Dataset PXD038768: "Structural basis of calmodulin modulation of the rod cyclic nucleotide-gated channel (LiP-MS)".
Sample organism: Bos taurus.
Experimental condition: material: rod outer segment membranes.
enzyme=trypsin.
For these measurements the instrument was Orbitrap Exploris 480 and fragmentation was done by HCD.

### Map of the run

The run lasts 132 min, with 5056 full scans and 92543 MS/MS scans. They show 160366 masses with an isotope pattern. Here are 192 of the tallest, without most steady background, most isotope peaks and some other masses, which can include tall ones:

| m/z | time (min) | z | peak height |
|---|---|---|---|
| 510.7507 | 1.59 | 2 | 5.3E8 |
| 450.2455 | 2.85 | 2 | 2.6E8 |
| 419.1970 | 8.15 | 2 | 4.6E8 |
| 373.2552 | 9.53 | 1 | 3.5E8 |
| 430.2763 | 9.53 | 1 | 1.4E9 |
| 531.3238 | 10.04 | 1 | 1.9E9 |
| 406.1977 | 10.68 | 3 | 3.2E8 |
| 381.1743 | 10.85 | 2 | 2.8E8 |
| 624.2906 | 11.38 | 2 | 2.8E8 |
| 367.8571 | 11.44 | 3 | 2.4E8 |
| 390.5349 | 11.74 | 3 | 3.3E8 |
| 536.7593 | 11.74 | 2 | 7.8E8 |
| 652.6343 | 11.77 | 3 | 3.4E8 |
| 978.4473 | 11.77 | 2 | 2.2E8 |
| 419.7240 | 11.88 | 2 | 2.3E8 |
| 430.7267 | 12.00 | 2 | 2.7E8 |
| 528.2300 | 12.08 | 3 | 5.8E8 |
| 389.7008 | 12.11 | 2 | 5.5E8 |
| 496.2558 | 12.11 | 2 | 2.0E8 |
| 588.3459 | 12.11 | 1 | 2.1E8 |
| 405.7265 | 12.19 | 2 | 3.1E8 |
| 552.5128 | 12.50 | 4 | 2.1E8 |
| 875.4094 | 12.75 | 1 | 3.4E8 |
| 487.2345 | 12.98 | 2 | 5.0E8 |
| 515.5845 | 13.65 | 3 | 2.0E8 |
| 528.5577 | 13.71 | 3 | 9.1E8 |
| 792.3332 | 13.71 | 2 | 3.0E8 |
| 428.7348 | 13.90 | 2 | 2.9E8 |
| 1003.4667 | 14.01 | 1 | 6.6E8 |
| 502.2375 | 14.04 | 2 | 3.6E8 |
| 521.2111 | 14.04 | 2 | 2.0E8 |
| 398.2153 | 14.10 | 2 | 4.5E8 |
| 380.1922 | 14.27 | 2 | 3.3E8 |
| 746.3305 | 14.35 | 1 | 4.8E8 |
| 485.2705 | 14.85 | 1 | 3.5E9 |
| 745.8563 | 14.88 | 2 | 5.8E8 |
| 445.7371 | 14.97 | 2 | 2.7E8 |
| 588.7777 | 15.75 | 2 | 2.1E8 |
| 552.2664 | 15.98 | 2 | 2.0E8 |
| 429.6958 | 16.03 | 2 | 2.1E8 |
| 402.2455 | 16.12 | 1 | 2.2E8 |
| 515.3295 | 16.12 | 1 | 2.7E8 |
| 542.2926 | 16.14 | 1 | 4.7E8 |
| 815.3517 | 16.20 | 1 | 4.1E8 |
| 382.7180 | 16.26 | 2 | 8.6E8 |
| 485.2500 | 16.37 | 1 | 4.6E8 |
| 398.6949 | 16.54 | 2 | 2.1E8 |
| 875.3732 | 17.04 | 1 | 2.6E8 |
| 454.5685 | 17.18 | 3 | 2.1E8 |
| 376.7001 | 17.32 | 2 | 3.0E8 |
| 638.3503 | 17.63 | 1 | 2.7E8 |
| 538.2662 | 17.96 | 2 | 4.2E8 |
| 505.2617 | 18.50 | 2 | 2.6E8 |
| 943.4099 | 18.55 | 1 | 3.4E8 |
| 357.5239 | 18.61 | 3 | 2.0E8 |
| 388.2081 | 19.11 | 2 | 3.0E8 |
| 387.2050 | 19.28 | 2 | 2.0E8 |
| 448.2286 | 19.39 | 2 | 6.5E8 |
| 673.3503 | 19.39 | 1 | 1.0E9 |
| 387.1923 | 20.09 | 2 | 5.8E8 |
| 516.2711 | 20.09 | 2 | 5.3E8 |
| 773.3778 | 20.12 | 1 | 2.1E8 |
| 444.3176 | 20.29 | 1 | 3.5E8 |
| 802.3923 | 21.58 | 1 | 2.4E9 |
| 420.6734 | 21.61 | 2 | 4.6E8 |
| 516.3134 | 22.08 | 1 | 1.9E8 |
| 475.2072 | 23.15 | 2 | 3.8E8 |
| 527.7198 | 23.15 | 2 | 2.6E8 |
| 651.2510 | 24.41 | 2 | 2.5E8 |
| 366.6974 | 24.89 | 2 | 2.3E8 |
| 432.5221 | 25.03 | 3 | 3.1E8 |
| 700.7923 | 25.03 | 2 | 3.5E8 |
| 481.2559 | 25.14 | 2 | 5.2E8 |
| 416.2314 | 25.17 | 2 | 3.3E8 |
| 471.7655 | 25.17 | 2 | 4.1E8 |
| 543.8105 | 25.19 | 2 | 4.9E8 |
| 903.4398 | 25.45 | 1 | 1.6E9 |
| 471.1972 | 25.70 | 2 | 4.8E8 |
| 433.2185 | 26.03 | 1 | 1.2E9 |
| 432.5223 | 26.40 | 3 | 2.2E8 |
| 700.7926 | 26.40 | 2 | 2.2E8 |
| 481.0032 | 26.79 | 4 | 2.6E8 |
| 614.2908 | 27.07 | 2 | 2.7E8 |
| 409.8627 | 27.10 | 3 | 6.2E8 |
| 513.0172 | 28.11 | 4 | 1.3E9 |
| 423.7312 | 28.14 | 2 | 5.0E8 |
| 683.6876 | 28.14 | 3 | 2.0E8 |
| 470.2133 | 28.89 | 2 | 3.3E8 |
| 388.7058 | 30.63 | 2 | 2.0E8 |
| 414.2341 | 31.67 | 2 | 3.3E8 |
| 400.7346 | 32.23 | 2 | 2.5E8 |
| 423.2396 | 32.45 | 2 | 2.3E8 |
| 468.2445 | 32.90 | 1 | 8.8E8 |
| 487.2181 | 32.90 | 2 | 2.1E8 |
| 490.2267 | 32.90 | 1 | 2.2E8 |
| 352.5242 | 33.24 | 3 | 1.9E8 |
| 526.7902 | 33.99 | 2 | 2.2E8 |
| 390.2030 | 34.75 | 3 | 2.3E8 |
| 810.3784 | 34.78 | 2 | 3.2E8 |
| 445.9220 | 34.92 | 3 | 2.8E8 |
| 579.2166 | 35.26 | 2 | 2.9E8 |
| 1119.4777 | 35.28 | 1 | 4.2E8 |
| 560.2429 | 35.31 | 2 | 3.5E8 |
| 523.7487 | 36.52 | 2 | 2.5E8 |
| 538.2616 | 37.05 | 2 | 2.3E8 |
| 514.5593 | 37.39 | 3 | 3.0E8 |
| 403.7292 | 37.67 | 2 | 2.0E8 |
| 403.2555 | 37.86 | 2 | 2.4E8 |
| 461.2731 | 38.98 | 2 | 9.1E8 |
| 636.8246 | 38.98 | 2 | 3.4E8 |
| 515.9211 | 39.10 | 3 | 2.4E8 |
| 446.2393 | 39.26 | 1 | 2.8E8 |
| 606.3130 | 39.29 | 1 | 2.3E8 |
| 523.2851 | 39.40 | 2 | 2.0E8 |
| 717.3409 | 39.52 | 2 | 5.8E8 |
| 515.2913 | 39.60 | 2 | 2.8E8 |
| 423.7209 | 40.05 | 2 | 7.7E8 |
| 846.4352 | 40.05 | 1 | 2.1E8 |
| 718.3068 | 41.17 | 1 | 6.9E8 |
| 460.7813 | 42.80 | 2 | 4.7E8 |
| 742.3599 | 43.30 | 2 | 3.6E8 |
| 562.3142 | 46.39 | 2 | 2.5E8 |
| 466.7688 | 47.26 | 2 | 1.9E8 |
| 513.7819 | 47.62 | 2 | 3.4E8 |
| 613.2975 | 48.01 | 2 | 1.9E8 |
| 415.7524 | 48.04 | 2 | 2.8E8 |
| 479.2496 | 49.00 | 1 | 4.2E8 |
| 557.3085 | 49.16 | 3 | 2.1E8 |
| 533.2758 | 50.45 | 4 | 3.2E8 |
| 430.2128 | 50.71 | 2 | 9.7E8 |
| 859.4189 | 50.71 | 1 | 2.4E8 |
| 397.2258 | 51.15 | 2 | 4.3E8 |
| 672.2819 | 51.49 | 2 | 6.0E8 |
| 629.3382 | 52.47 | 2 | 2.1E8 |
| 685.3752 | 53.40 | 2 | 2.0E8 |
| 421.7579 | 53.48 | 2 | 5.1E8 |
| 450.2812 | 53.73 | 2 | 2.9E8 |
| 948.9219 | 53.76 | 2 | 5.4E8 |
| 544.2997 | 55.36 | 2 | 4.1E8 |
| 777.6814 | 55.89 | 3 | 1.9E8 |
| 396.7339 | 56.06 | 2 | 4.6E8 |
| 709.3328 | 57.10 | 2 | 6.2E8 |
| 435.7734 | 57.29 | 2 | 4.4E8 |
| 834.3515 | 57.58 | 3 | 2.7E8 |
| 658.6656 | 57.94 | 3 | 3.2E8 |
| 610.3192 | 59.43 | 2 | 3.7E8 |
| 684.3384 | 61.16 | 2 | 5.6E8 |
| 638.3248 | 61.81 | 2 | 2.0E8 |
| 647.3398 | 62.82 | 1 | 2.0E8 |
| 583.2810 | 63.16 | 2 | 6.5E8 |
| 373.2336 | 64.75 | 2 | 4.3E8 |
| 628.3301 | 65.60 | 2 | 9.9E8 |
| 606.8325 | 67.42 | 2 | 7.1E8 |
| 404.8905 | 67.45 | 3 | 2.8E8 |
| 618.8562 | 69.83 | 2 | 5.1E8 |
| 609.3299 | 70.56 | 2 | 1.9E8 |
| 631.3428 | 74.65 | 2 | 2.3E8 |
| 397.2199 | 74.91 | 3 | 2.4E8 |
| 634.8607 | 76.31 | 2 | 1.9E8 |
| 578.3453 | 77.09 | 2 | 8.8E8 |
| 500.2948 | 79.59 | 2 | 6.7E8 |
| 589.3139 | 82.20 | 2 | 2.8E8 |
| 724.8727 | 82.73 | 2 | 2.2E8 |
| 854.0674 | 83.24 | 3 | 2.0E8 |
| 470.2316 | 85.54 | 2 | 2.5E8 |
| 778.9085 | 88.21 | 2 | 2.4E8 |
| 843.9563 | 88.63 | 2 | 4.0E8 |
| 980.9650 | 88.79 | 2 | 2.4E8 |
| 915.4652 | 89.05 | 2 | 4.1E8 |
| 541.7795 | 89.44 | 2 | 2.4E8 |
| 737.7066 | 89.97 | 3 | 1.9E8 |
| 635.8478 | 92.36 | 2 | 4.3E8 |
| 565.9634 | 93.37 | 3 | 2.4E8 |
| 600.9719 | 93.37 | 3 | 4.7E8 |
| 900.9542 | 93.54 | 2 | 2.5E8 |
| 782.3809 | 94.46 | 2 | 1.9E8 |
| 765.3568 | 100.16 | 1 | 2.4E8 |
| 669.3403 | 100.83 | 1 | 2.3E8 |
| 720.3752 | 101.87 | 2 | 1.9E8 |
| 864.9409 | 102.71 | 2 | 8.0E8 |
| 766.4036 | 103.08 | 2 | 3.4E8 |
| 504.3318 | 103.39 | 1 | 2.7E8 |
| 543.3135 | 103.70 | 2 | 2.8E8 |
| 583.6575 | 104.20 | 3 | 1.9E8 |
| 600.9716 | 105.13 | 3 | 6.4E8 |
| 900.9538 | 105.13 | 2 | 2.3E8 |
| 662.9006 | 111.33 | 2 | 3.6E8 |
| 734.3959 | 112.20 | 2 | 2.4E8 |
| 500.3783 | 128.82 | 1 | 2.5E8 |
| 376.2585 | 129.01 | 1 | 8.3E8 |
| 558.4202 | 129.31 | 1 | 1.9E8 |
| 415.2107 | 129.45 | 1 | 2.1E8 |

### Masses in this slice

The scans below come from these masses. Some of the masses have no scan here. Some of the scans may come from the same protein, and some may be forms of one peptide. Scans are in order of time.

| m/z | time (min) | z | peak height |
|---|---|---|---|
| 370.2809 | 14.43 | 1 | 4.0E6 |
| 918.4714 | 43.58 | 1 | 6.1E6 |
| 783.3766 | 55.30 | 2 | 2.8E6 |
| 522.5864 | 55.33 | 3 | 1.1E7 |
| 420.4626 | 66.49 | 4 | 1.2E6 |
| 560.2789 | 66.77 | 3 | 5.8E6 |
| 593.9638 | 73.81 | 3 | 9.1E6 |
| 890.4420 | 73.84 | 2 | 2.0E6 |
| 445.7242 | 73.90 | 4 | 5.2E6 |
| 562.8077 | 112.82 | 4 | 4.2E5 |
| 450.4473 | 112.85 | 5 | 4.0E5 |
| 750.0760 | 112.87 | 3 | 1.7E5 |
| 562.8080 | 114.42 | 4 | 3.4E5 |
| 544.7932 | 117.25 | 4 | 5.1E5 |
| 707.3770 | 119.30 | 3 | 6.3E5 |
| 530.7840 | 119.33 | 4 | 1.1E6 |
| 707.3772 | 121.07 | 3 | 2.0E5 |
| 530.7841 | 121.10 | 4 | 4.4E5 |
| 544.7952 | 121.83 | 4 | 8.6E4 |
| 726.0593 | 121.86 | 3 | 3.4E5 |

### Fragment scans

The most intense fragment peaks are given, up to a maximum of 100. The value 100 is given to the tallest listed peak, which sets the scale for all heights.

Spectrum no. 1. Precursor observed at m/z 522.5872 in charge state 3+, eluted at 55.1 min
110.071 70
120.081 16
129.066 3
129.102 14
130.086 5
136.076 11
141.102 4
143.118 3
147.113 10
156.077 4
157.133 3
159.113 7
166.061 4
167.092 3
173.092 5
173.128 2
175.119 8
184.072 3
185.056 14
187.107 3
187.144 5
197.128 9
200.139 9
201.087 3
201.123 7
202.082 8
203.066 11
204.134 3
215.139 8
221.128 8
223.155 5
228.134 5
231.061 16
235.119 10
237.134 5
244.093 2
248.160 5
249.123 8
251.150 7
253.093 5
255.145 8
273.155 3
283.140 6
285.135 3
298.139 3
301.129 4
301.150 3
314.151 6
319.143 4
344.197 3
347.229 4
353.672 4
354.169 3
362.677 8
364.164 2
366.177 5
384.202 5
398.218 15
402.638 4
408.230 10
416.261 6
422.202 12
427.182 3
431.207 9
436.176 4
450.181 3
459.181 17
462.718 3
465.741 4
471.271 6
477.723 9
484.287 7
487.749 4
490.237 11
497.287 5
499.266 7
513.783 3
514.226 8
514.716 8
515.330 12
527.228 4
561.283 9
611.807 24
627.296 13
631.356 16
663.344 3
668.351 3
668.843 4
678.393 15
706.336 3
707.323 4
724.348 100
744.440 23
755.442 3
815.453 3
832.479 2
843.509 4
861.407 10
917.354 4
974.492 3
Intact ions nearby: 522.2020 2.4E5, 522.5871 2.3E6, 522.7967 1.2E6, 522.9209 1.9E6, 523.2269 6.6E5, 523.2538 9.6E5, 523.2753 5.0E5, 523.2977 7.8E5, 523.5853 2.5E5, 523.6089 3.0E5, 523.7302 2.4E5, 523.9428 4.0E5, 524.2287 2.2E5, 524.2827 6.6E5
Marked peaks: 175.12 (y1) | 490.24 (y5) | 627.30 (y6) | 314.15 (y6^2) | 724.35 (y7) | 362.68 (y7^2) | 861.41 (y8) | 431.21 (y8^2) | 974.49 (y9) | 487.75 (y9^2) | 561.28 (y10^2) | 611.81 (y11^2) | 668.35 (y12^2) | 231.06 (b2) | 706.34 (y7-H2O) | 707.32 (y7-NH3) | 353.67 (y7-H2O^2) | 354.17 (y7-NH3^2) | 422.20 (y8-H2O^2) | 427.18 (b4-H2O) | 203.07 (a2) | 184.07 (int. NS-H2O) | 187.14 (int. IT-CO) | 197.13 (int. IT-H2O) | 202.08 (int. NS) | 215.14 (int. IT) | 221.13 (int. TF-CO) | 223.16 (int. LH-CO) | 235.12 (int. HP) | 249.12 (int. TF) | 251.15 (int. LH) | 398.22 (int. FLH) | 499.27 (int. TFLH) | 110.07 (H immonium) | 120.08 (F immonium)
Assignment: DDITFLHPHGGNSR [99%]

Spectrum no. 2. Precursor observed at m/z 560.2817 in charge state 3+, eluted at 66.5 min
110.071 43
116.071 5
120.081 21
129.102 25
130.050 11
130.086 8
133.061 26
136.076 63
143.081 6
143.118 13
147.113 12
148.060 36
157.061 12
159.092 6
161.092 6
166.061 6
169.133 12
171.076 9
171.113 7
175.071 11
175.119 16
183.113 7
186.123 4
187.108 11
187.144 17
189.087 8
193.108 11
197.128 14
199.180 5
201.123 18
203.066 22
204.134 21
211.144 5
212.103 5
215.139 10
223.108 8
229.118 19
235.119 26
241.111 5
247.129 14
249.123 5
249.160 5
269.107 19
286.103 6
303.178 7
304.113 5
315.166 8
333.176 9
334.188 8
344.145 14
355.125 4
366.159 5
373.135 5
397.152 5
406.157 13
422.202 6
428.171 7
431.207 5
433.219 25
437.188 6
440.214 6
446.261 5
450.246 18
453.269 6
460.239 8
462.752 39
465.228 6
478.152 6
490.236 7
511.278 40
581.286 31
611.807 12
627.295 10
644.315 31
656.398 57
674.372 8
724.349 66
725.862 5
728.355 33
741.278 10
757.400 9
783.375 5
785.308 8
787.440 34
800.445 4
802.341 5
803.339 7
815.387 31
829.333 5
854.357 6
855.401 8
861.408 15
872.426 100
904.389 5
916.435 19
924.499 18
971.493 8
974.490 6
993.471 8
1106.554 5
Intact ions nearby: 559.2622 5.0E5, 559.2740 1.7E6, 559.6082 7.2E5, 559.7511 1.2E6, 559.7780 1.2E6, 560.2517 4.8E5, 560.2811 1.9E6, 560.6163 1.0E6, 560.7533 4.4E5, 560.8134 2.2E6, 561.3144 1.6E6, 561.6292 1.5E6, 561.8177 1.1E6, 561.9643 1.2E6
Compared with scan 1, this peptide measures about 113.08 Da heavier. Recurring here: scan 1's y1, y5, y6, y7, y8, y8^2, y9 and y11^2. Shifted by that mass: that scan's b2 to 344.15 (b3 here).
Marked peaks: 175.12 (y1) | 433.22 (y4) | 490.24 (y5) | 627.30 (y6) | 724.35 (y7) | 861.41 (y8) | 431.21 (y8^2) | 974.49 (y9) | 611.81 (y11^2) | 725.86 (y13^2) | 783.38 (y14^2) | 229.12 (b2) | 344.15 (b3) | 422.20 (y8-H2O^2) | 201.12 (a2) | 110.07 (H immonium) | 120.08 (F immonium)
Assignment: LDDITFLHPHGGNSR [99%]

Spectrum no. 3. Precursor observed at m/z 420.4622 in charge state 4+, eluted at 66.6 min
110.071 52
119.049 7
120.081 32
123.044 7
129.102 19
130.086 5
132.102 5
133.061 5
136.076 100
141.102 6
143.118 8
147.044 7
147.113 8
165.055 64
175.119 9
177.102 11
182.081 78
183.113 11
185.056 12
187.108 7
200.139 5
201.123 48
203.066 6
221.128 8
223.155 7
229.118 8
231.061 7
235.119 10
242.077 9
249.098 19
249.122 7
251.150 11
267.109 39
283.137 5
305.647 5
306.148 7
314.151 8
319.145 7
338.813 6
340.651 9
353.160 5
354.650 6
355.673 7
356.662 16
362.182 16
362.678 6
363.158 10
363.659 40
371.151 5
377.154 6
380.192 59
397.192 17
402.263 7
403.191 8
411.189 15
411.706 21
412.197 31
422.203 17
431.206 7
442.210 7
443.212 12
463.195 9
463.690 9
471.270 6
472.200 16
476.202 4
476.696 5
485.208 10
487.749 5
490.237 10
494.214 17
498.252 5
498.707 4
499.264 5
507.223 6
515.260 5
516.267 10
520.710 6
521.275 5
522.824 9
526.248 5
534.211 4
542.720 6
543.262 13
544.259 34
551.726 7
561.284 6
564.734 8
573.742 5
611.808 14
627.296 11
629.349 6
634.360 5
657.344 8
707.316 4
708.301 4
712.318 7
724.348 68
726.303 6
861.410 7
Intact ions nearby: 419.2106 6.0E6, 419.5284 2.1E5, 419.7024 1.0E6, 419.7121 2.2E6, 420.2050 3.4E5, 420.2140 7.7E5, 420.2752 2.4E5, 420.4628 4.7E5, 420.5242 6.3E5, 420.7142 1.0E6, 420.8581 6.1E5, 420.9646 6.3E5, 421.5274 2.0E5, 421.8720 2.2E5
Same neutral mass as scan 2, at another charge and at about the same time. Recurring here: scan 2's b2, y1, y5, y6, y7, y8, y8^2 and y11^2.
Marked peaks: 175.12 (y1) | 490.24 (y5) | 627.30 (y6) | 314.15 (y6^2) | 724.35 (y7) | 362.68 (y7^2) | 861.41 (y8) | 431.21 (y8^2) | 487.75 (y9^2) | 561.28 (y10^2) | 611.81 (y11^2) | 229.12 (b2) | 707.32 (y7-NH3) | 422.20 (y8-H2O^2) | 201.12 (a2) | 499.26 (int. TFLH) | 110.07 (H immonium) | 120.08 (F immonium)
Assignment: LDDITFLHPHGGNSR [99%]

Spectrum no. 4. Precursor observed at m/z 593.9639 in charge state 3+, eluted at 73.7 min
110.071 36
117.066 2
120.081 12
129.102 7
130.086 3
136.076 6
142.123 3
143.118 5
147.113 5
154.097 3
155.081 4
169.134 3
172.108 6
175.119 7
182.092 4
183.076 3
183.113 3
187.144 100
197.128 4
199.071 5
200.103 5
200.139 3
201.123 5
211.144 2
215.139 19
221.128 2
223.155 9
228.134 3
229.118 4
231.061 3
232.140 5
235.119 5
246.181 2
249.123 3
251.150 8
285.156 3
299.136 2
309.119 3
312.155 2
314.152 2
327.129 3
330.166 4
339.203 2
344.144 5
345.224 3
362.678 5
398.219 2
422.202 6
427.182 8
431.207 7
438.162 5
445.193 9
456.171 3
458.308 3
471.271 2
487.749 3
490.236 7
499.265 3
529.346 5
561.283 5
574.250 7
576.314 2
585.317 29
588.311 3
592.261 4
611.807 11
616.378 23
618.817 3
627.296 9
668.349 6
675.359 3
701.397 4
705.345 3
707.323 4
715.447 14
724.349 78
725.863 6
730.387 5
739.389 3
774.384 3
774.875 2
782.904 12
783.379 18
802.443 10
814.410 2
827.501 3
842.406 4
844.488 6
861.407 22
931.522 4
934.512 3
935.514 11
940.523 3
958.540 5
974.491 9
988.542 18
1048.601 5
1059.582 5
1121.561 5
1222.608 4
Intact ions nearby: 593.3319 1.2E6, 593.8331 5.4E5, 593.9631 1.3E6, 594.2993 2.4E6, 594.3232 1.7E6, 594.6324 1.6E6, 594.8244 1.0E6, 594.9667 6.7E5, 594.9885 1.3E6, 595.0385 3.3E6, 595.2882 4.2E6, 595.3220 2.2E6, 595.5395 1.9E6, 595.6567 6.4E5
Against scan 2, this peptide measures about 101.05 Da heavier. The peaks in common include that scan's y6, y7, y8, y8^2, y9, y11^2, y13^2 and y14^2. Moved by the same mass: that scan's b2 to 330.17 (b3 here), b3 to 445.19 (b4 here).
Marked peaks: 175.12 (y1) | 490.24 (y5) | 627.30 (y6) | 314.15 (y6^2) | 724.35 (y7) | 362.68 (y7^2) | 861.41 (y8) | 431.21 (y8^2) | 974.49 (y9) | 487.75 (y9^2) | 1121.56 (y10) | 561.28 (y10^2) | 1222.61 (y11) | 611.81 (y11^2) | 668.35 (y12^2) | 725.86 (y13^2) | 783.38 (y14^2) | 215.14 (b2) | 330.17 (b3) | 445.19 (b4) | 707.32 (y7-NH3) | 422.20 (y8-H2O^2) | 197.13 (b2-H2O) | 312.16 (b3-H2O) | 427.18 (b4-H2O) | 187.14 (a2) | 201.12 (int. LD-CO) | 221.13 (int. TF-CO) | 223.16 (int. LH-CO) | 229.12 (int. LD) | 231.06 (int. DD) | 235.12 (int. HP) | 249.12 (int. TF) | 251.15 (int. LH) | 344.14 (int. LDD) | 398.22 (int. FLH) | 499.27 (int. TFLH) | 110.07 (H immonium) | 120.08 (F immonium)
Assignment: TLDDITFLHPHGGNSR [99%]

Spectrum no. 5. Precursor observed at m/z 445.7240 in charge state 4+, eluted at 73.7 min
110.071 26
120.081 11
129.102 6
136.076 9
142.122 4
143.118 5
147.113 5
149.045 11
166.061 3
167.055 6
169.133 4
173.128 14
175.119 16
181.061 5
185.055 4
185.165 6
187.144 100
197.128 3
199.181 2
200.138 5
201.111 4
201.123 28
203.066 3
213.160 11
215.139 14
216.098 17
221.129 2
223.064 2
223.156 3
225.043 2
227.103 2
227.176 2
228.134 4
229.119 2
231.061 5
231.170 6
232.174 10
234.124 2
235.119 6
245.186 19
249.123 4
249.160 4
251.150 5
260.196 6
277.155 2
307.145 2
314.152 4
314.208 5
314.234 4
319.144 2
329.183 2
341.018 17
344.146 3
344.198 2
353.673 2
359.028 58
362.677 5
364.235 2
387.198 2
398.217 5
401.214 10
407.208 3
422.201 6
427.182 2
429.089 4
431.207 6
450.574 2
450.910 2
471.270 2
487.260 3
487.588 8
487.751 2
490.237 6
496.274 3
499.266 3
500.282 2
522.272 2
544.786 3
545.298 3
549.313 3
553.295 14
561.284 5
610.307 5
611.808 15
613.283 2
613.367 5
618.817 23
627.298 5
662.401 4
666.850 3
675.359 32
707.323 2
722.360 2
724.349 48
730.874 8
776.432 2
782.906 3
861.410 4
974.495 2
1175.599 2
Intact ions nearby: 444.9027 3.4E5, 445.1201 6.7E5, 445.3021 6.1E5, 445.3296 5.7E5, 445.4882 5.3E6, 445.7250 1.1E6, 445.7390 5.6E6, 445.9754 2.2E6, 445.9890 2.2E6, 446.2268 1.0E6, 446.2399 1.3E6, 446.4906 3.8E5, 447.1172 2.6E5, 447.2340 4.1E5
The same neutral mass as scan 4, in a different charge state and at about the same time. The peaks in common include scan 4's y7, y7^2, y8, y8^2, y9, y9^2, y10^2 and y11^2.
Marked peaks: 175.12 (y1) | 490.24 (y5) | 627.30 (y6) | 314.15 (y6^2) | 724.35 (y7) | 362.68 (y7^2) | 861.41 (y8) | 431.21 (y8^2) | 974.50 (y9) | 487.75 (y9^2) | 561.28 (y10^2) | 611.81 (y11^2) | 215.14 (b2) | 707.32 (y7-NH3) | 353.67 (y7-H2O^2) | 422.20 (y8-H2O^2) | 197.13 (b2-H2O) | 427.18 (b4-H2O) | 187.14 (a2) | 344.15 (int. LDD) | 398.22 (int. FLH) | 499.27 (int. TFLH) | 110.07 (H immonium) | 120.08 (F immonium)
Assignment: TLDDITFLHPHGGNSR [99%]

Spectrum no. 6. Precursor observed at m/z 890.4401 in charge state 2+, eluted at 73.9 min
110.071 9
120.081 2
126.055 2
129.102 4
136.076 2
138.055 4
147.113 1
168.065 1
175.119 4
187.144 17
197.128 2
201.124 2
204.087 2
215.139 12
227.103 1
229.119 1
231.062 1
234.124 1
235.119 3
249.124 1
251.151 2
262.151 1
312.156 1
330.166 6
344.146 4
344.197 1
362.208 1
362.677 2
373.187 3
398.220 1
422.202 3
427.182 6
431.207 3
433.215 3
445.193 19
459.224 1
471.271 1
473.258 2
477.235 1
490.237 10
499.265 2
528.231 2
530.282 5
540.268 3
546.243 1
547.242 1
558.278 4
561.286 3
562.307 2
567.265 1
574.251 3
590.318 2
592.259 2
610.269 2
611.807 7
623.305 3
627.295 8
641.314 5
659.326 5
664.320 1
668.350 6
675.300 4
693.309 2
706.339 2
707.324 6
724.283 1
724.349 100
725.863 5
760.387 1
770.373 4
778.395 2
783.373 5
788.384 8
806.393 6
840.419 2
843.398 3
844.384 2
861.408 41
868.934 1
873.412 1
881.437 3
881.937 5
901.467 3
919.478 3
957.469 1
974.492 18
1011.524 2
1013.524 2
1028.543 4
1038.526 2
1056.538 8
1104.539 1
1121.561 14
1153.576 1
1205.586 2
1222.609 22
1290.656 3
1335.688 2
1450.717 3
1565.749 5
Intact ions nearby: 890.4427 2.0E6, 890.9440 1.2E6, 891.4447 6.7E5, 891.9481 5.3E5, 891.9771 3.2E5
The same neutral mass as scan 5, in a different charge state and at about the same time. The peaks in common include scan 5's y5, y6, y7, y8, y8^2, y9, y10^2 and y11^2.
Marked peaks: 175.12 (y1) | 262.15 (y2) | 433.22 (y4) | 490.24 (y5) | 627.30 (y6) | 724.35 (y7) | 861.41 (y8) | 431.21 (y8^2) | 974.49 (y9) | 1121.56 (y10) | 561.29 (y10^2) | 1222.61 (y11) | 611.81 (y11^2) | 1335.69 (y12) | 668.35 (y12^2) | 1450.72 (y13) | 725.86 (y13^2) | 1565.75 (y14) | 783.37 (y14^2) | 215.14 (b2) | 330.17 (b3) | 445.19 (b4) | 558.28 (b5) | 659.33 (b6) | 806.39 (b7) | 919.48 (b8) | 1056.54 (b9) | 1290.66 (b11) | 610.27 (y6-NH3) | 706.34 (y7-H2O) | 707.32 (y7-NH3) | 843.40 (y8-H2O) | 844.38 (y8-NH3) | 422.20 (y8-H2O^2) | 957.47 (y9-NH3) | 1104.54 (y10-NH3) | 1205.59 (y11-NH3) | 197.13 (b2-H2O) | 312.16 (b3-H2O) | 427.18 (b4-H2O) | 540.27 (b5-H2O) | 641.31 (b6-H2O) | 788.38 (b7-H2O) | 901.47 (b8-H2O) | 1038.53 (b9-H2O) | 187.14 (a2) | 530.28 (a5) | 778.40 (a7) | 1028.54 (a9) | 881.44 (prec-H2O^2) | 881.94 (prec-NH3^2) | 201.12 (int. LD-CO) | 229.12 (int. LD) | 231.06 (int. DD) | 235.12 (int. HP) | 249.12 (int. TF) | 251.15 (int. LH) | 344.15 (int. LDD) | 344.20 (int. ITF-H2O) | 362.21 (int. ITF) | 398.22 (int. FLH) | 477.24 (int. DITF) | 499.27 (int. TFLH) | 110.07 (H immonium) | 120.08 (F immonium)
Assignment: TLDDITFLHPHGGNSR [99%]

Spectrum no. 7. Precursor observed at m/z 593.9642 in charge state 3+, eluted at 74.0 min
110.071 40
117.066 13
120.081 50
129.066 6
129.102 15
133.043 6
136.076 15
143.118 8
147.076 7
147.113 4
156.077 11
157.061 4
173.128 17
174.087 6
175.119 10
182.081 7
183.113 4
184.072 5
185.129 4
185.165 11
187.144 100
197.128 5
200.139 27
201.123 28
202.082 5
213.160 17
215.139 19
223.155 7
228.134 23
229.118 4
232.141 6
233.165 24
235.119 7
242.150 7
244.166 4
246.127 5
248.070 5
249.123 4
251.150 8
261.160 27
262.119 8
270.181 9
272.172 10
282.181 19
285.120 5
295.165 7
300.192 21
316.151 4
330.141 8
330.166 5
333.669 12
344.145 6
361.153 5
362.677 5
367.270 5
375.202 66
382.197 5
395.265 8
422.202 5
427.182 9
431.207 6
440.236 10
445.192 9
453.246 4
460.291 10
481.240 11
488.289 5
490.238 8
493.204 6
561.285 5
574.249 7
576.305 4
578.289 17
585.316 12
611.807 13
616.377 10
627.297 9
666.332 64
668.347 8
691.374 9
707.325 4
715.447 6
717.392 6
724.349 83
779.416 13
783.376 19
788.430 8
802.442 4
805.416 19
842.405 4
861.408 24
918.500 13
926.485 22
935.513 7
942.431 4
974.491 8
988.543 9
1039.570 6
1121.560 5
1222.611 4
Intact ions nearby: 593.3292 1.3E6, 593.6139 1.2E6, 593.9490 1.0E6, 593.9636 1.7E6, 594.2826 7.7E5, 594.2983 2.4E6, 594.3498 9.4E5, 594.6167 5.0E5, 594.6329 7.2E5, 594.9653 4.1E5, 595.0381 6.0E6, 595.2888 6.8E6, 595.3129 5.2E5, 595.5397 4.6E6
The same precursor as scan 4 and at about the same time. Shared peaks include that scan's y8^2, y9, y10, y10^2, y11, y11^2, y12^2 and y14^2.
Marked peaks: 175.12 (y1) | 490.24 (y5) | 627.30 (y6) | 724.35 (y7) | 362.68 (y7^2) | 861.41 (y8) | 431.21 (y8^2) | 974.49 (y9) | 1121.56 (y10) | 561.29 (y10^2) | 1222.61 (y11) | 611.81 (y11^2) | 668.35 (y12^2) | 783.38 (y14^2) | 215.14 (b2) | 330.17 (b3) | 445.19 (b4) | 707.33 (y7-NH3) | 422.20 (y8-H2O^2) | 197.13 (b2-H2O) | 427.18 (b4-H2O) | 187.14 (a2) | 344.15 (int. LDD) | 110.07 (H immonium) | 120.08 (F immonium)
Assignment: TLDDITFLHPHGGNSR [99%]

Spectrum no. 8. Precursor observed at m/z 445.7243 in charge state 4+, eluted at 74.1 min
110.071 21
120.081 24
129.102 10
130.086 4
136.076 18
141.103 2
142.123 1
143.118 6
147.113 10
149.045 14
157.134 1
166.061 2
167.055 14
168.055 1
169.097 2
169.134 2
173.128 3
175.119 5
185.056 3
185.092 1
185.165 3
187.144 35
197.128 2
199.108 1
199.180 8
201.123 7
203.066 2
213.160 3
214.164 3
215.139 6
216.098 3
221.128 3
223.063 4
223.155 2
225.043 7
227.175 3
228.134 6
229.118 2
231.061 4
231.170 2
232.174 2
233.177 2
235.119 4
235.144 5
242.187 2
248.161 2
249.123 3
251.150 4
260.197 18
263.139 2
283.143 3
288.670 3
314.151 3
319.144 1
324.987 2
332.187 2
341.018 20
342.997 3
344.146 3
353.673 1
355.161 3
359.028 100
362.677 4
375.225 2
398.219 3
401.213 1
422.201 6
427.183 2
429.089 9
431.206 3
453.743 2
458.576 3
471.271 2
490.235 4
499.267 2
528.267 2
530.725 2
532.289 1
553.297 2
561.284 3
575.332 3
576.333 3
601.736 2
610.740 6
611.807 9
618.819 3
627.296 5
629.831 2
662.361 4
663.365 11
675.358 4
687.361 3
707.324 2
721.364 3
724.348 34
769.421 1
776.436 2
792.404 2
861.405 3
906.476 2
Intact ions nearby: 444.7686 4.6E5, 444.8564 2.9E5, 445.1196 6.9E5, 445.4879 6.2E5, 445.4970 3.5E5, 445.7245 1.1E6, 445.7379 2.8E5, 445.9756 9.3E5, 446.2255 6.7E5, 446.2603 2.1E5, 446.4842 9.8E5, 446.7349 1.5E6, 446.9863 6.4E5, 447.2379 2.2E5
The same precursor as scan 5 and at about the same time. The peaks in common include that scan's y6, y6^2, y7, y7^2, y8, y8^2, y10^2 and y11^2.
Marked peaks: 175.12 (y1) | 490.24 (y5) | 627.30 (y6) | 314.15 (y6^2) | 724.35 (y7) | 362.68 (y7^2) | 861.41 (y8) | 431.21 (y8^2) | 561.28 (y10^2) | 611.81 (y11^2) | 215.14 (b2) | 707.32 (y7-NH3) | 353.67 (y7-H2O^2) | 422.20 (y8-H2O^2) | 197.13 (b2-H2O) | 427.18 (b4-H2O) | 187.14 (a2) | 344.15 (int. LDD) | 398.22 (int. FLH) | 499.27 (int. TFLH) | 110.07 (H immonium) | 120.08 (F immonium)
Assignment: TLDDITFLHPHGGNSR [99%]

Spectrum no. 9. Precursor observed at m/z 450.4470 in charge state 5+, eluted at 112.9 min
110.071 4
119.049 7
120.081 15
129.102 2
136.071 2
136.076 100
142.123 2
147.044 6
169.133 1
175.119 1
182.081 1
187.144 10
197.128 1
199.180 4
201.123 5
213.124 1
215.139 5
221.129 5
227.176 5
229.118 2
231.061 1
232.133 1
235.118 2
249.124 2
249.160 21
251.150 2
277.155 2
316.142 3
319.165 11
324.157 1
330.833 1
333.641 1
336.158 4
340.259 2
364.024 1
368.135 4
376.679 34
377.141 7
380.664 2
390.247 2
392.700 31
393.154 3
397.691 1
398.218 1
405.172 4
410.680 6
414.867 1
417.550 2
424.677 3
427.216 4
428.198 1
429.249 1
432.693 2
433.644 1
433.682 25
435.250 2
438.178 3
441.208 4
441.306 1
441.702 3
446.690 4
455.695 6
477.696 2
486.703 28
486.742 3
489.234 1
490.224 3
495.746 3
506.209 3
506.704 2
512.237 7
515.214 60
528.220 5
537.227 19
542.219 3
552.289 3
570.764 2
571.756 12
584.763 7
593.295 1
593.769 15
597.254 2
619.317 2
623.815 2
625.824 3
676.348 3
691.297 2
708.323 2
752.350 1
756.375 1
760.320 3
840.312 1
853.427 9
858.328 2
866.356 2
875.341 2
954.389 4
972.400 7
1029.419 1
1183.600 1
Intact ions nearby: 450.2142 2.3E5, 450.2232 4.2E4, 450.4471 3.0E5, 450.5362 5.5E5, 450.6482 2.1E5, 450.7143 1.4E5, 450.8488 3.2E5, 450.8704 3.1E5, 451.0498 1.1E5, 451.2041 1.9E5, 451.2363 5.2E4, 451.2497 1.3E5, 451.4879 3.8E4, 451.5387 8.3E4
Marked peaks: 390.25 (y3) | 619.32 (y6) | 756.38 (y7) | 853.43 (y8) | 427.22 (y8^2) | 495.75 (y9^2) | 330.83 (y9^3) | 552.29 (y10^2) | 625.82 (y11^2) | 417.55 (y11^3) | 676.35 (y12^2) | 227.18 (b2) | 340.26 (b3) | 441.31 (b4) | 129.10 (y1-H2O) | 486.74 (y9-H2O^2) | 199.18 (a2) | 110.07 (H immonium) | 120.08 (F immonium)
Assignment: IILTLDDITFLHPHGGN[Deamidated]SRK [85%]

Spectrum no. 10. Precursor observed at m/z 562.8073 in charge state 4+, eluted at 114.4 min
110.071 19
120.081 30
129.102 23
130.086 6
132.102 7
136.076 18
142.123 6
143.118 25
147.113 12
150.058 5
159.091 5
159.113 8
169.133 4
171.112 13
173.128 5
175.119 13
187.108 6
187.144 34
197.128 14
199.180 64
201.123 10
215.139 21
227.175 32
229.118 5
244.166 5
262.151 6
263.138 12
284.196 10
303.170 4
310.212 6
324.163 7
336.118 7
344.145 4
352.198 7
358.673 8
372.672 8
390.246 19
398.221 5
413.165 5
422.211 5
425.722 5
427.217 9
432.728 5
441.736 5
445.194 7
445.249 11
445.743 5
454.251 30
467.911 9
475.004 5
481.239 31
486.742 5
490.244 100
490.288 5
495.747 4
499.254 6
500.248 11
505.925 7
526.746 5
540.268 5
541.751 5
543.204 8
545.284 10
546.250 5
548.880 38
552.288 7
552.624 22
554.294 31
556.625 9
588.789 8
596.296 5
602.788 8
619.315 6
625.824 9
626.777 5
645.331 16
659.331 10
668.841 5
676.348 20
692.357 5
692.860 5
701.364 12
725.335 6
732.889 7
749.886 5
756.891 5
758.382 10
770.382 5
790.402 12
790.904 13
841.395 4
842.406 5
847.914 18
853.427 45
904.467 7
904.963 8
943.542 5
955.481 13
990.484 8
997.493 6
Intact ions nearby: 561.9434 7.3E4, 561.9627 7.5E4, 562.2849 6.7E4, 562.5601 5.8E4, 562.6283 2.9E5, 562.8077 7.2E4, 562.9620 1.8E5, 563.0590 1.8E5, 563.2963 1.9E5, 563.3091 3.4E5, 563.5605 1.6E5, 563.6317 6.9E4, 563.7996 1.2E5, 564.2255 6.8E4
The same neutral mass as scan 9, at another charge. Shared peaks include scan 9's y3, y6, y8, y8^2, y9^2, y10^2, y11^2 and y12^2.
Marked peaks: 147.11 (y1) | 390.25 (y3) | 619.32 (y6) | 853.43 (y8) | 427.22 (y8^2) | 990.48 (y9) | 495.75 (y9^2) | 552.29 (y10^2) | 625.82 (y11^2) | 676.35 (y12^2) | 732.89 (y13^2) | 790.40 (y14^2) | 847.91 (y15^2) | 227.18 (b2) | 129.10 (y1-H2O) | 130.09 (y1-NH3) | 486.74 (y9-H2O^2) | 199.18 (a2) | 344.15 (int. LDD) | 398.22 (int. FLH) | 445.19 (int. TLDD) | 110.07 (H immonium) | 120.08 (F immonium) | 790.90 (y14^2 13C)
Assignment: IILTLDDITFLHPHGGN[Deamidated]SRK [98%]

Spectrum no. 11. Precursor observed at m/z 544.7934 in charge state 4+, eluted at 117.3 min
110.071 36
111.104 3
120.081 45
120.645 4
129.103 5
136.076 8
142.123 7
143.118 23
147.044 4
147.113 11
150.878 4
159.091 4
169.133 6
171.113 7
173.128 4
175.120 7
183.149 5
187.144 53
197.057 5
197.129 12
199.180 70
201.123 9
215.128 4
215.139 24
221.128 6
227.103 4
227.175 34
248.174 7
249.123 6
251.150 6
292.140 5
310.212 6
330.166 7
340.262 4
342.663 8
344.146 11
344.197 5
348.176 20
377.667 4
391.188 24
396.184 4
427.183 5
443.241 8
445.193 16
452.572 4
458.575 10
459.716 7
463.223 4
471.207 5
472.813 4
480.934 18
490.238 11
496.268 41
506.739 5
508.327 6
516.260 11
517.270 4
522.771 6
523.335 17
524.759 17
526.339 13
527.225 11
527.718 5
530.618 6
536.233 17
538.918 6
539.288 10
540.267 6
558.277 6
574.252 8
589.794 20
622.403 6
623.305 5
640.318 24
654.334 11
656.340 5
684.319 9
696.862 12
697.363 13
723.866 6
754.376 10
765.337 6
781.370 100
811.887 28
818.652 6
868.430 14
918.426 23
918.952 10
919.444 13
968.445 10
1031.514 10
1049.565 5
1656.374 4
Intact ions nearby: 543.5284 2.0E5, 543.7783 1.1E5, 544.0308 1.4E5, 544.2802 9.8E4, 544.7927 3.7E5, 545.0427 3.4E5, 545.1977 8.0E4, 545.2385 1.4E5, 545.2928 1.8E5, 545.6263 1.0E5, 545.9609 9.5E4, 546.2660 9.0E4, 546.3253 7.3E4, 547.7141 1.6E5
Compared with scan 9, this peptide measures about 72.05 Da lighter. The peaks in common include scan 9's b2 and b3. Moved by the same mass, divided by the ion's charge: that scan's y7 to 684.32 (y6 here), y8 to 781.37 (y7 here), y8^2 to 391.19 (y7^2 here), y9^2 to 459.72 (y8^2 here), y10^2 to 516.26 (y9^2 here).
Marked peaks: 175.12 (y1) | 490.24 (y5) | 684.32 (y6) | 342.66 (y6^2) | 781.37 (y7) | 391.19 (y7^2) | 918.43 (y8) | 459.72 (y8^2) | 1031.51 (y9) | 516.26 (y9^2) | 589.79 (y10^2) | 640.32 (y11^2) | 696.86 (y12^2) | 754.38 (y13^2) | 811.89 (y14^2) | 868.43 (y15^2) | 918.95 (y16^2) | 227.18 (b2) | 340.26 (b3) | 199.18 (a2) | 187.14 (int. LT-CO) | 197.13 (int. LT-H2O) | 215.14 (int. LT) | 221.13 (int. TF-CO) | 249.12 (int. TF) | 251.15 (int. LH) | 292.14 (int. PH[Carbamidomethyl]) | 330.17 (int. TLD) | 344.15 (int. LDD) | 445.19 (int. TLDD) | 110.07 (H immonium) | 120.08 (F immonium) | 697.36 (y12^2 13C)
Assignment: IILTLDDITFLHPH[Carbamidomethyl]GGNSR [70%]

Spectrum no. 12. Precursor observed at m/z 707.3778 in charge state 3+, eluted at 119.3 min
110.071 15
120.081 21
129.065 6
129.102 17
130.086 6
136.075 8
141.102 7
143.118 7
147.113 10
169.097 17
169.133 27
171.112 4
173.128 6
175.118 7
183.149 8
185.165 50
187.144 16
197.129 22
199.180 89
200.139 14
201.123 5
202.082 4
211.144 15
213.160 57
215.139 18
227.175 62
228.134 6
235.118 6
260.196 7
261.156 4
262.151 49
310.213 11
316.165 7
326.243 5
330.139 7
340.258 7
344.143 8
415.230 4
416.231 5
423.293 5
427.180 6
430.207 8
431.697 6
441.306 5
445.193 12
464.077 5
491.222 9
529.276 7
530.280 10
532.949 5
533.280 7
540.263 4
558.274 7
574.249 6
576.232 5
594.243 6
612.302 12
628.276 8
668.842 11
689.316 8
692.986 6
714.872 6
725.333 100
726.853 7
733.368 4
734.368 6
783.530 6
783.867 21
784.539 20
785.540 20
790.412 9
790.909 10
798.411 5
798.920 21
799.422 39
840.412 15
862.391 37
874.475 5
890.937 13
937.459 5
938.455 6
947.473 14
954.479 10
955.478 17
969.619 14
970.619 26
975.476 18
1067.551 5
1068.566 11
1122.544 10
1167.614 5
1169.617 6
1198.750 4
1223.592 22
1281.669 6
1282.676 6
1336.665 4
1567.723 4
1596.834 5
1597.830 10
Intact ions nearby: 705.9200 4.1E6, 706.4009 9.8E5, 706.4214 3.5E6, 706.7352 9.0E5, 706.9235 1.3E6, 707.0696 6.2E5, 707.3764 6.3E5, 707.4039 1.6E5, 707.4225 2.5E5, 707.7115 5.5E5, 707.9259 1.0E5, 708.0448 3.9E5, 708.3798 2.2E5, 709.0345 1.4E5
Compared with scan 9, this peptide measures about 128.09 Da lighter. The peaks in common include that scan's b2, b3 and b4. Moved by the same mass, divided by the ion's charge: scan 9's y6 to 491.22 (y5 here), y7 to 628.28 (y6 here), y8 to 725.33 (y7 here), y9^2 to 431.70 (y8^2 here), y12^2 to 612.30 (y11^2 here).
Marked peaks: 175.12 (y1) | 262.15 (y2) | 491.22 (y5) | 628.28 (y6) | 725.33 (y7) | 862.39 (y8) | 431.70 (y8^2) | 975.48 (y9) | 1122.54 (y10) | 1223.59 (y11) | 612.30 (y11^2) | 1336.67 (y12) | 668.84 (y12^2) | 783.87 (y14^2) | 840.41 (y15^2) | 890.94 (y16^2) | 947.47 (y17^2) | 227.18 (b2) | 340.26 (b3) | 441.31 (b4) | 938.46 (y17-H2O^2) | 423.29 (b4-H2O) | 199.18 (a2) | 187.14 (int. LT-CO) | 197.13 (int. LT-H2O) | 215.14 (int. LT) | 235.12 (int. HP) | 344.14 (int. LDD) | 445.19 (int. TLDD) | 110.07 (H immonium) | 120.08 (F immonium)
Assignment: IILTLDDITFLHPHGGN[Deamidated]SR [98%]

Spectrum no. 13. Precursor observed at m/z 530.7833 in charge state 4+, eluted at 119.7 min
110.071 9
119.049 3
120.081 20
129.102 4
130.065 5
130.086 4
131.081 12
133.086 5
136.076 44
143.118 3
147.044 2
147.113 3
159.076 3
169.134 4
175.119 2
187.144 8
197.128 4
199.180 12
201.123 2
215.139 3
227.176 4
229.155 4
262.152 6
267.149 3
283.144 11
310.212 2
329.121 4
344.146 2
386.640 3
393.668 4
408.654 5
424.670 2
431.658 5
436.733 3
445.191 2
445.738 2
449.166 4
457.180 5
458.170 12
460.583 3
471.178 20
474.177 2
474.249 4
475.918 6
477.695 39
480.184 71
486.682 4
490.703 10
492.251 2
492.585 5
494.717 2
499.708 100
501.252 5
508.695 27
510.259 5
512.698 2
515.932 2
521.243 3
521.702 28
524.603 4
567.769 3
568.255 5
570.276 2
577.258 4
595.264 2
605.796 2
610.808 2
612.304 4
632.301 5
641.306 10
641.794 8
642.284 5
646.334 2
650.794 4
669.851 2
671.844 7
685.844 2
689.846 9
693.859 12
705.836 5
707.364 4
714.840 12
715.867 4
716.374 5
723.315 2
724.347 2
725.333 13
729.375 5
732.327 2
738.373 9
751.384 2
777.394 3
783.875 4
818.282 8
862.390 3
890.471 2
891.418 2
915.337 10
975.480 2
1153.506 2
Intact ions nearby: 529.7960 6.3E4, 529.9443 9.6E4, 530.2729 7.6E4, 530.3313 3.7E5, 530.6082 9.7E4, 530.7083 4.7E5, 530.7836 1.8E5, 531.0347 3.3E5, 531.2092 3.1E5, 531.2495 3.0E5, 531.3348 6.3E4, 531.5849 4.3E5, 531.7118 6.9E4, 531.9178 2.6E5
The same neutral mass as scan 12, in a different charge state and at about the same time. Shared peaks include that scan's b2, y1, y2, y7, y8, y9, y11^2 and y14^2.
Marked peaks: 175.12 (y1) | 262.15 (y2) | 725.33 (y7) | 862.39 (y8) | 975.48 (y9) | 612.30 (y11^2) | 783.88 (y14^2) | 227.18 (b2) | 199.18 (a2) | 110.07 (H immonium) | 120.08 (F immonium)
Assignment: IILTLDDITFLHPHGGN[Deamidated]SR [60%]

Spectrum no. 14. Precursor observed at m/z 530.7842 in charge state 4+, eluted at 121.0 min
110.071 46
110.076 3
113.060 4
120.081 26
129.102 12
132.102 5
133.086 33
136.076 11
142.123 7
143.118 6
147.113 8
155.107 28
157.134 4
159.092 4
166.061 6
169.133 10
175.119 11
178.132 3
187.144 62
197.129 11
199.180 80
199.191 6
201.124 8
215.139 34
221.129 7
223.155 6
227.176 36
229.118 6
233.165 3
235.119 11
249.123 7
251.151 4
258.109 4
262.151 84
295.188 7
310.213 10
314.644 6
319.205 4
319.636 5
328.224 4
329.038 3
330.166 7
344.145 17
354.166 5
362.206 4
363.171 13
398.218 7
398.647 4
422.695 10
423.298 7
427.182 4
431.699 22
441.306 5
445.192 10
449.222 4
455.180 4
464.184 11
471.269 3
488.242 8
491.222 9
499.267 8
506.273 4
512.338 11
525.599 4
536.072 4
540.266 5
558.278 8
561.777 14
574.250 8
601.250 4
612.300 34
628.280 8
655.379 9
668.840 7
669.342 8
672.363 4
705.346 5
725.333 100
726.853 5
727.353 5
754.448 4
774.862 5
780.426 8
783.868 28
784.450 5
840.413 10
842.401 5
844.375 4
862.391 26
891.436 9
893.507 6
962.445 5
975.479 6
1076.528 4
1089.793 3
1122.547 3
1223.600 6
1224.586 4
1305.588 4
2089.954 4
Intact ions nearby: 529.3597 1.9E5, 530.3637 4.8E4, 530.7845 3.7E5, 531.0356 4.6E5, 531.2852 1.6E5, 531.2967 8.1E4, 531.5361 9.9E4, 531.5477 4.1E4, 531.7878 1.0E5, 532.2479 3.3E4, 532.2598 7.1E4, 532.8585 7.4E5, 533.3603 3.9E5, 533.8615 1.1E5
Same neutral mass as scan 12, at another charge, but 2 min later. Recurring here: that scan's y8^2, y9, y10, y11, y11^2, y12^2, y14^2 and y15^2.
Marked peaks: 175.12 (y1) | 262.15 (y2) | 491.22 (y5) | 628.28 (y6) | 314.64 (y6^2) | 725.33 (y7) | 363.17 (y7^2) | 862.39 (y8) | 431.70 (y8^2) | 975.48 (y9) | 488.24 (y9^2) | 1122.55 (y10) | 561.78 (y10^2) | 1223.60 (y11) | 612.30 (y11^2) | 668.84 (y12^2) | 783.87 (y14^2) | 840.41 (y15^2) | 227.18 (b2) | 441.31 (b4) | 784.45 (b7) | 354.17 (y7-H2O^2) | 844.38 (y8-H2O) | 422.70 (y8-H2O^2) | 774.86 (y14-H2O^2) | 423.30 (b4-H2O) | 199.18 (a2) | 187.14 (int. LT-CO) | 197.13 (int. LT-H2O) | 201.12 (int. LD-CO) | 215.14 (int. LT) | 221.13 (int. TF-CO) | 223.16 (int. LH-CO) | 229.12 (int. LD) | 235.12 (int. HP) | 249.12 (int. TF) | 251.15 (int. LH) | 310.21 (int. ILT-H2O) | 328.22 (int. ILT) | 330.17 (int. TLD) | 344.15 (int. LDD) | 362.21 (int. ITF) | 398.22 (int. FLH) | 445.19 (int. TLDD) | 499.27 (int. TFLH) | 110.07 (H immonium) | 120.08 (F immonium) | 669.34 (y12^2 13C)
Assignment: IILTLDDITFLHPHGGN[Deamidated]SR [98%]

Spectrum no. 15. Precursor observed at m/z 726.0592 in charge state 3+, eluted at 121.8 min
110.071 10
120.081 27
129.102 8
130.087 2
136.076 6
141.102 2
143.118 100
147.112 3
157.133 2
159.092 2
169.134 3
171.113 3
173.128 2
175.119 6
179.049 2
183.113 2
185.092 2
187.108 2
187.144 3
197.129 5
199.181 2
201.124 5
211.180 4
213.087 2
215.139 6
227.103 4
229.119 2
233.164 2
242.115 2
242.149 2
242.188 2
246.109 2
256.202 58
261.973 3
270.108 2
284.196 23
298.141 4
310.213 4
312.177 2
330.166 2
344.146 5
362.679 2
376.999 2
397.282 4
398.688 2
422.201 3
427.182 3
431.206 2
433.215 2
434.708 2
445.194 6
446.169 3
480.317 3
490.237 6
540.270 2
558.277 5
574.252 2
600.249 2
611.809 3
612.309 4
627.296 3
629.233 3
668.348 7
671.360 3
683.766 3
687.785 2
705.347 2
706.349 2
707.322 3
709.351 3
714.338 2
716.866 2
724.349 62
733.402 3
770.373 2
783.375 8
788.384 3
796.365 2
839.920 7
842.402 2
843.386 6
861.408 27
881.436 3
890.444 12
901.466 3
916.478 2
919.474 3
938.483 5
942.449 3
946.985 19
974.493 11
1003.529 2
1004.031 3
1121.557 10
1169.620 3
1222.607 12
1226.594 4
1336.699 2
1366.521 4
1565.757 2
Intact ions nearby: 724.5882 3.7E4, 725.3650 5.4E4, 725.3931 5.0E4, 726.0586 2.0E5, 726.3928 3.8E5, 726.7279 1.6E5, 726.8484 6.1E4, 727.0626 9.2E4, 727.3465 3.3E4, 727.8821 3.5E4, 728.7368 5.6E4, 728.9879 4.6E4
Against scan 7, this peptide measures about 396.28 Da heavier. The peaks in common include scan 7's y8, y8^2, y9, y10, y11, y11^2, y12^2 and y14^2.
Marked peaks: 175.12 (y1) | 433.22 (y4) | 490.24 (y5) | 627.30 (y6) | 724.35 (y7) | 362.68 (y7^2) | 861.41 (y8) | 431.21 (y8^2) | 974.49 (y9) | 1121.56 (y10) | 1222.61 (y11) | 611.81 (y11^2) | 668.35 (y12^2) | 1565.76 (y14) | 783.38 (y14^2) | 839.92 (y15^2) | 890.44 (y16^2) | 946.99 (y17^2) | 1003.53 (y18^2) | 171.11 (b1) | 284.20 (b2) | 397.28 (b3) | 707.32 (y7-NH3) | 422.20 (y8-H2O^2) | 881.44 (y16-H2O^2) | 480.32 (b4-H2O) | 143.12 (a1) | 256.20 (a2) | 187.14 (int. LT-CO) | 197.13 (int. LT-H2O) | 201.12 (int. LD-CO) | 215.14 (int. LT) | 229.12 (int. LD) | 330.17 (int. TLD) | 344.15 (int. LDD) | 445.19 (int. TLDD) | 110.07 (H immonium) | 120.08 (F immonium) | 612.31 (y11^2 13C) | 1004.03 (y18^2 13C)
Assignment: [Carbamidomethyl]-IILTLDDITFLHPHGGNSR [85%]

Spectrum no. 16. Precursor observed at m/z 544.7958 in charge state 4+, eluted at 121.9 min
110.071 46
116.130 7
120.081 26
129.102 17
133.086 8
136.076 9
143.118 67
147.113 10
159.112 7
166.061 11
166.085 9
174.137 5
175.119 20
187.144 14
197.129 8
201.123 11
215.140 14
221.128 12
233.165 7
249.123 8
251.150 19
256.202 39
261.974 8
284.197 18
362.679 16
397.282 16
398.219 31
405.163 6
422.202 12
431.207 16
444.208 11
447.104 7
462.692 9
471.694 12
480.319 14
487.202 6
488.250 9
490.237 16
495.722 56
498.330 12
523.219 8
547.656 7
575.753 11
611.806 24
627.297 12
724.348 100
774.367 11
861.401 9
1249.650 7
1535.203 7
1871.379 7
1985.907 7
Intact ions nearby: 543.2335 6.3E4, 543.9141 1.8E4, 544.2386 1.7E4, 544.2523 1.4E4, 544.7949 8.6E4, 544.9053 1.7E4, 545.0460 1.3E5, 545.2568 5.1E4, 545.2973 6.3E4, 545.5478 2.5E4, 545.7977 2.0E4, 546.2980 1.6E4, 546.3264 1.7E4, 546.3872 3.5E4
The same neutral mass as scan 15, at another charge and at about the same time. The peaks in common include that scan's y1, y5, y6, y7, y7^2, y8, y8^2 and y11^2.
Marked peaks: 175.12 (y1) | 490.24 (y5) | 627.30 (y6) | 724.35 (y7) | 362.68 (y7^2) | 861.40 (y8) | 431.21 (y8^2) | 611.81 (y11^2) | 284.20 (b2) | 397.28 (b3) | 498.33 (b4) | 422.20 (y8-H2O^2) | 774.37 (y14-H2O^2) | 480.32 (b4-H2O) | 143.12 (a1) | 256.20 (a2) | 187.14 (int. LT-CO) | 197.13 (int. LT-H2O) | 215.14 (int. LT) | 221.13 (int. TF-CO) | 249.12 (int. TF) | 251.15 (int. LH) | 398.22 (int. FLH) | 110.07 (H immonium) | 120.08 (F immonium)
Assignment: [Carbamidomethyl]-IILTLDDITFLHPHGGNSR [70%]

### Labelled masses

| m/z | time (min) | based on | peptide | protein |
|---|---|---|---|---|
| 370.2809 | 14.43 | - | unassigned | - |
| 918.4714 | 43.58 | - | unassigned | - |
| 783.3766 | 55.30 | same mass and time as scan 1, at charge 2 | DDITFLHPHGGNSR | GUCY2D |
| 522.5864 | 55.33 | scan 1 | DDITFLHPHGGNSR | GUCY2D |
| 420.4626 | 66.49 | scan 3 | LDDITFLHPHGGNSR | GUCY2D |
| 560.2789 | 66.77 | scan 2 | LDDITFLHPHGGNSR | GUCY2D |
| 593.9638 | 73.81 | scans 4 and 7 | TLDDITFLHPHGGNSR | GUCY2D |
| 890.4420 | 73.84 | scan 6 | TLDDITFLHPHGGNSR | GUCY2D |
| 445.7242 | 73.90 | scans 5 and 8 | TLDDITFLHPHGGNSR | GUCY2D |
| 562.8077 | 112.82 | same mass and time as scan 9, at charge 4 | IILTLDDITFLHPHGGN[Deamidated]SRK | GUCY2D |
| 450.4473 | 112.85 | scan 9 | IILTLDDITFLHPHGGN[Deamidated]SRK | GUCY2D |
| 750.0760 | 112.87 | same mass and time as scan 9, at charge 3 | IILTLDDITFLHPHGGN[Deamidated]SRK | GUCY2D |
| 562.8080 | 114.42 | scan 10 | IILTLDDITFLHPHGGN[Deamidated]SRK | GUCY2D |
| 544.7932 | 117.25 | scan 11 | IILTLDDITFLHPH[Carbamidomethyl]GGNSR (uncertain) | GUCY2D, if the peptide is right |
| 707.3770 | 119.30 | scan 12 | IILTLDDITFLHPHGGN[Deamidated]SR | GUCY2D |
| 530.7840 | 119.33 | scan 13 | IILTLDDITFLHPHGGN[Deamidated]SR (uncertain) | GUCY2D, if the peptide is right |
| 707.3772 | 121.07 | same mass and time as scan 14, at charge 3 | IILTLDDITFLHPHGGN[Deamidated]SR | GUCY2D |
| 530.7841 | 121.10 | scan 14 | IILTLDDITFLHPHGGN[Deamidated]SR | GUCY2D |
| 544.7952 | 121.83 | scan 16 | [Carbamidomethyl]-IILTLDDITFLHPHGGNSR (uncertain) | GUCY2D, if the peptide is right |
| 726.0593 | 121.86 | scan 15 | [Carbamidomethyl]-IILTLDDITFLHPHGGNSR | GUCY2D |

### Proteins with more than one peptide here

- Scans 1, 2, 3, 4, 5, 6, 7, 8, 9, 10, 12, 14 and 15: 5 peptides of Retinal guanylyl cyclase 1 (GUCY2D, P55203). These scans cover residues 508-527 of its 1110 residues. Scans 11, 13 and 16 may belong here too.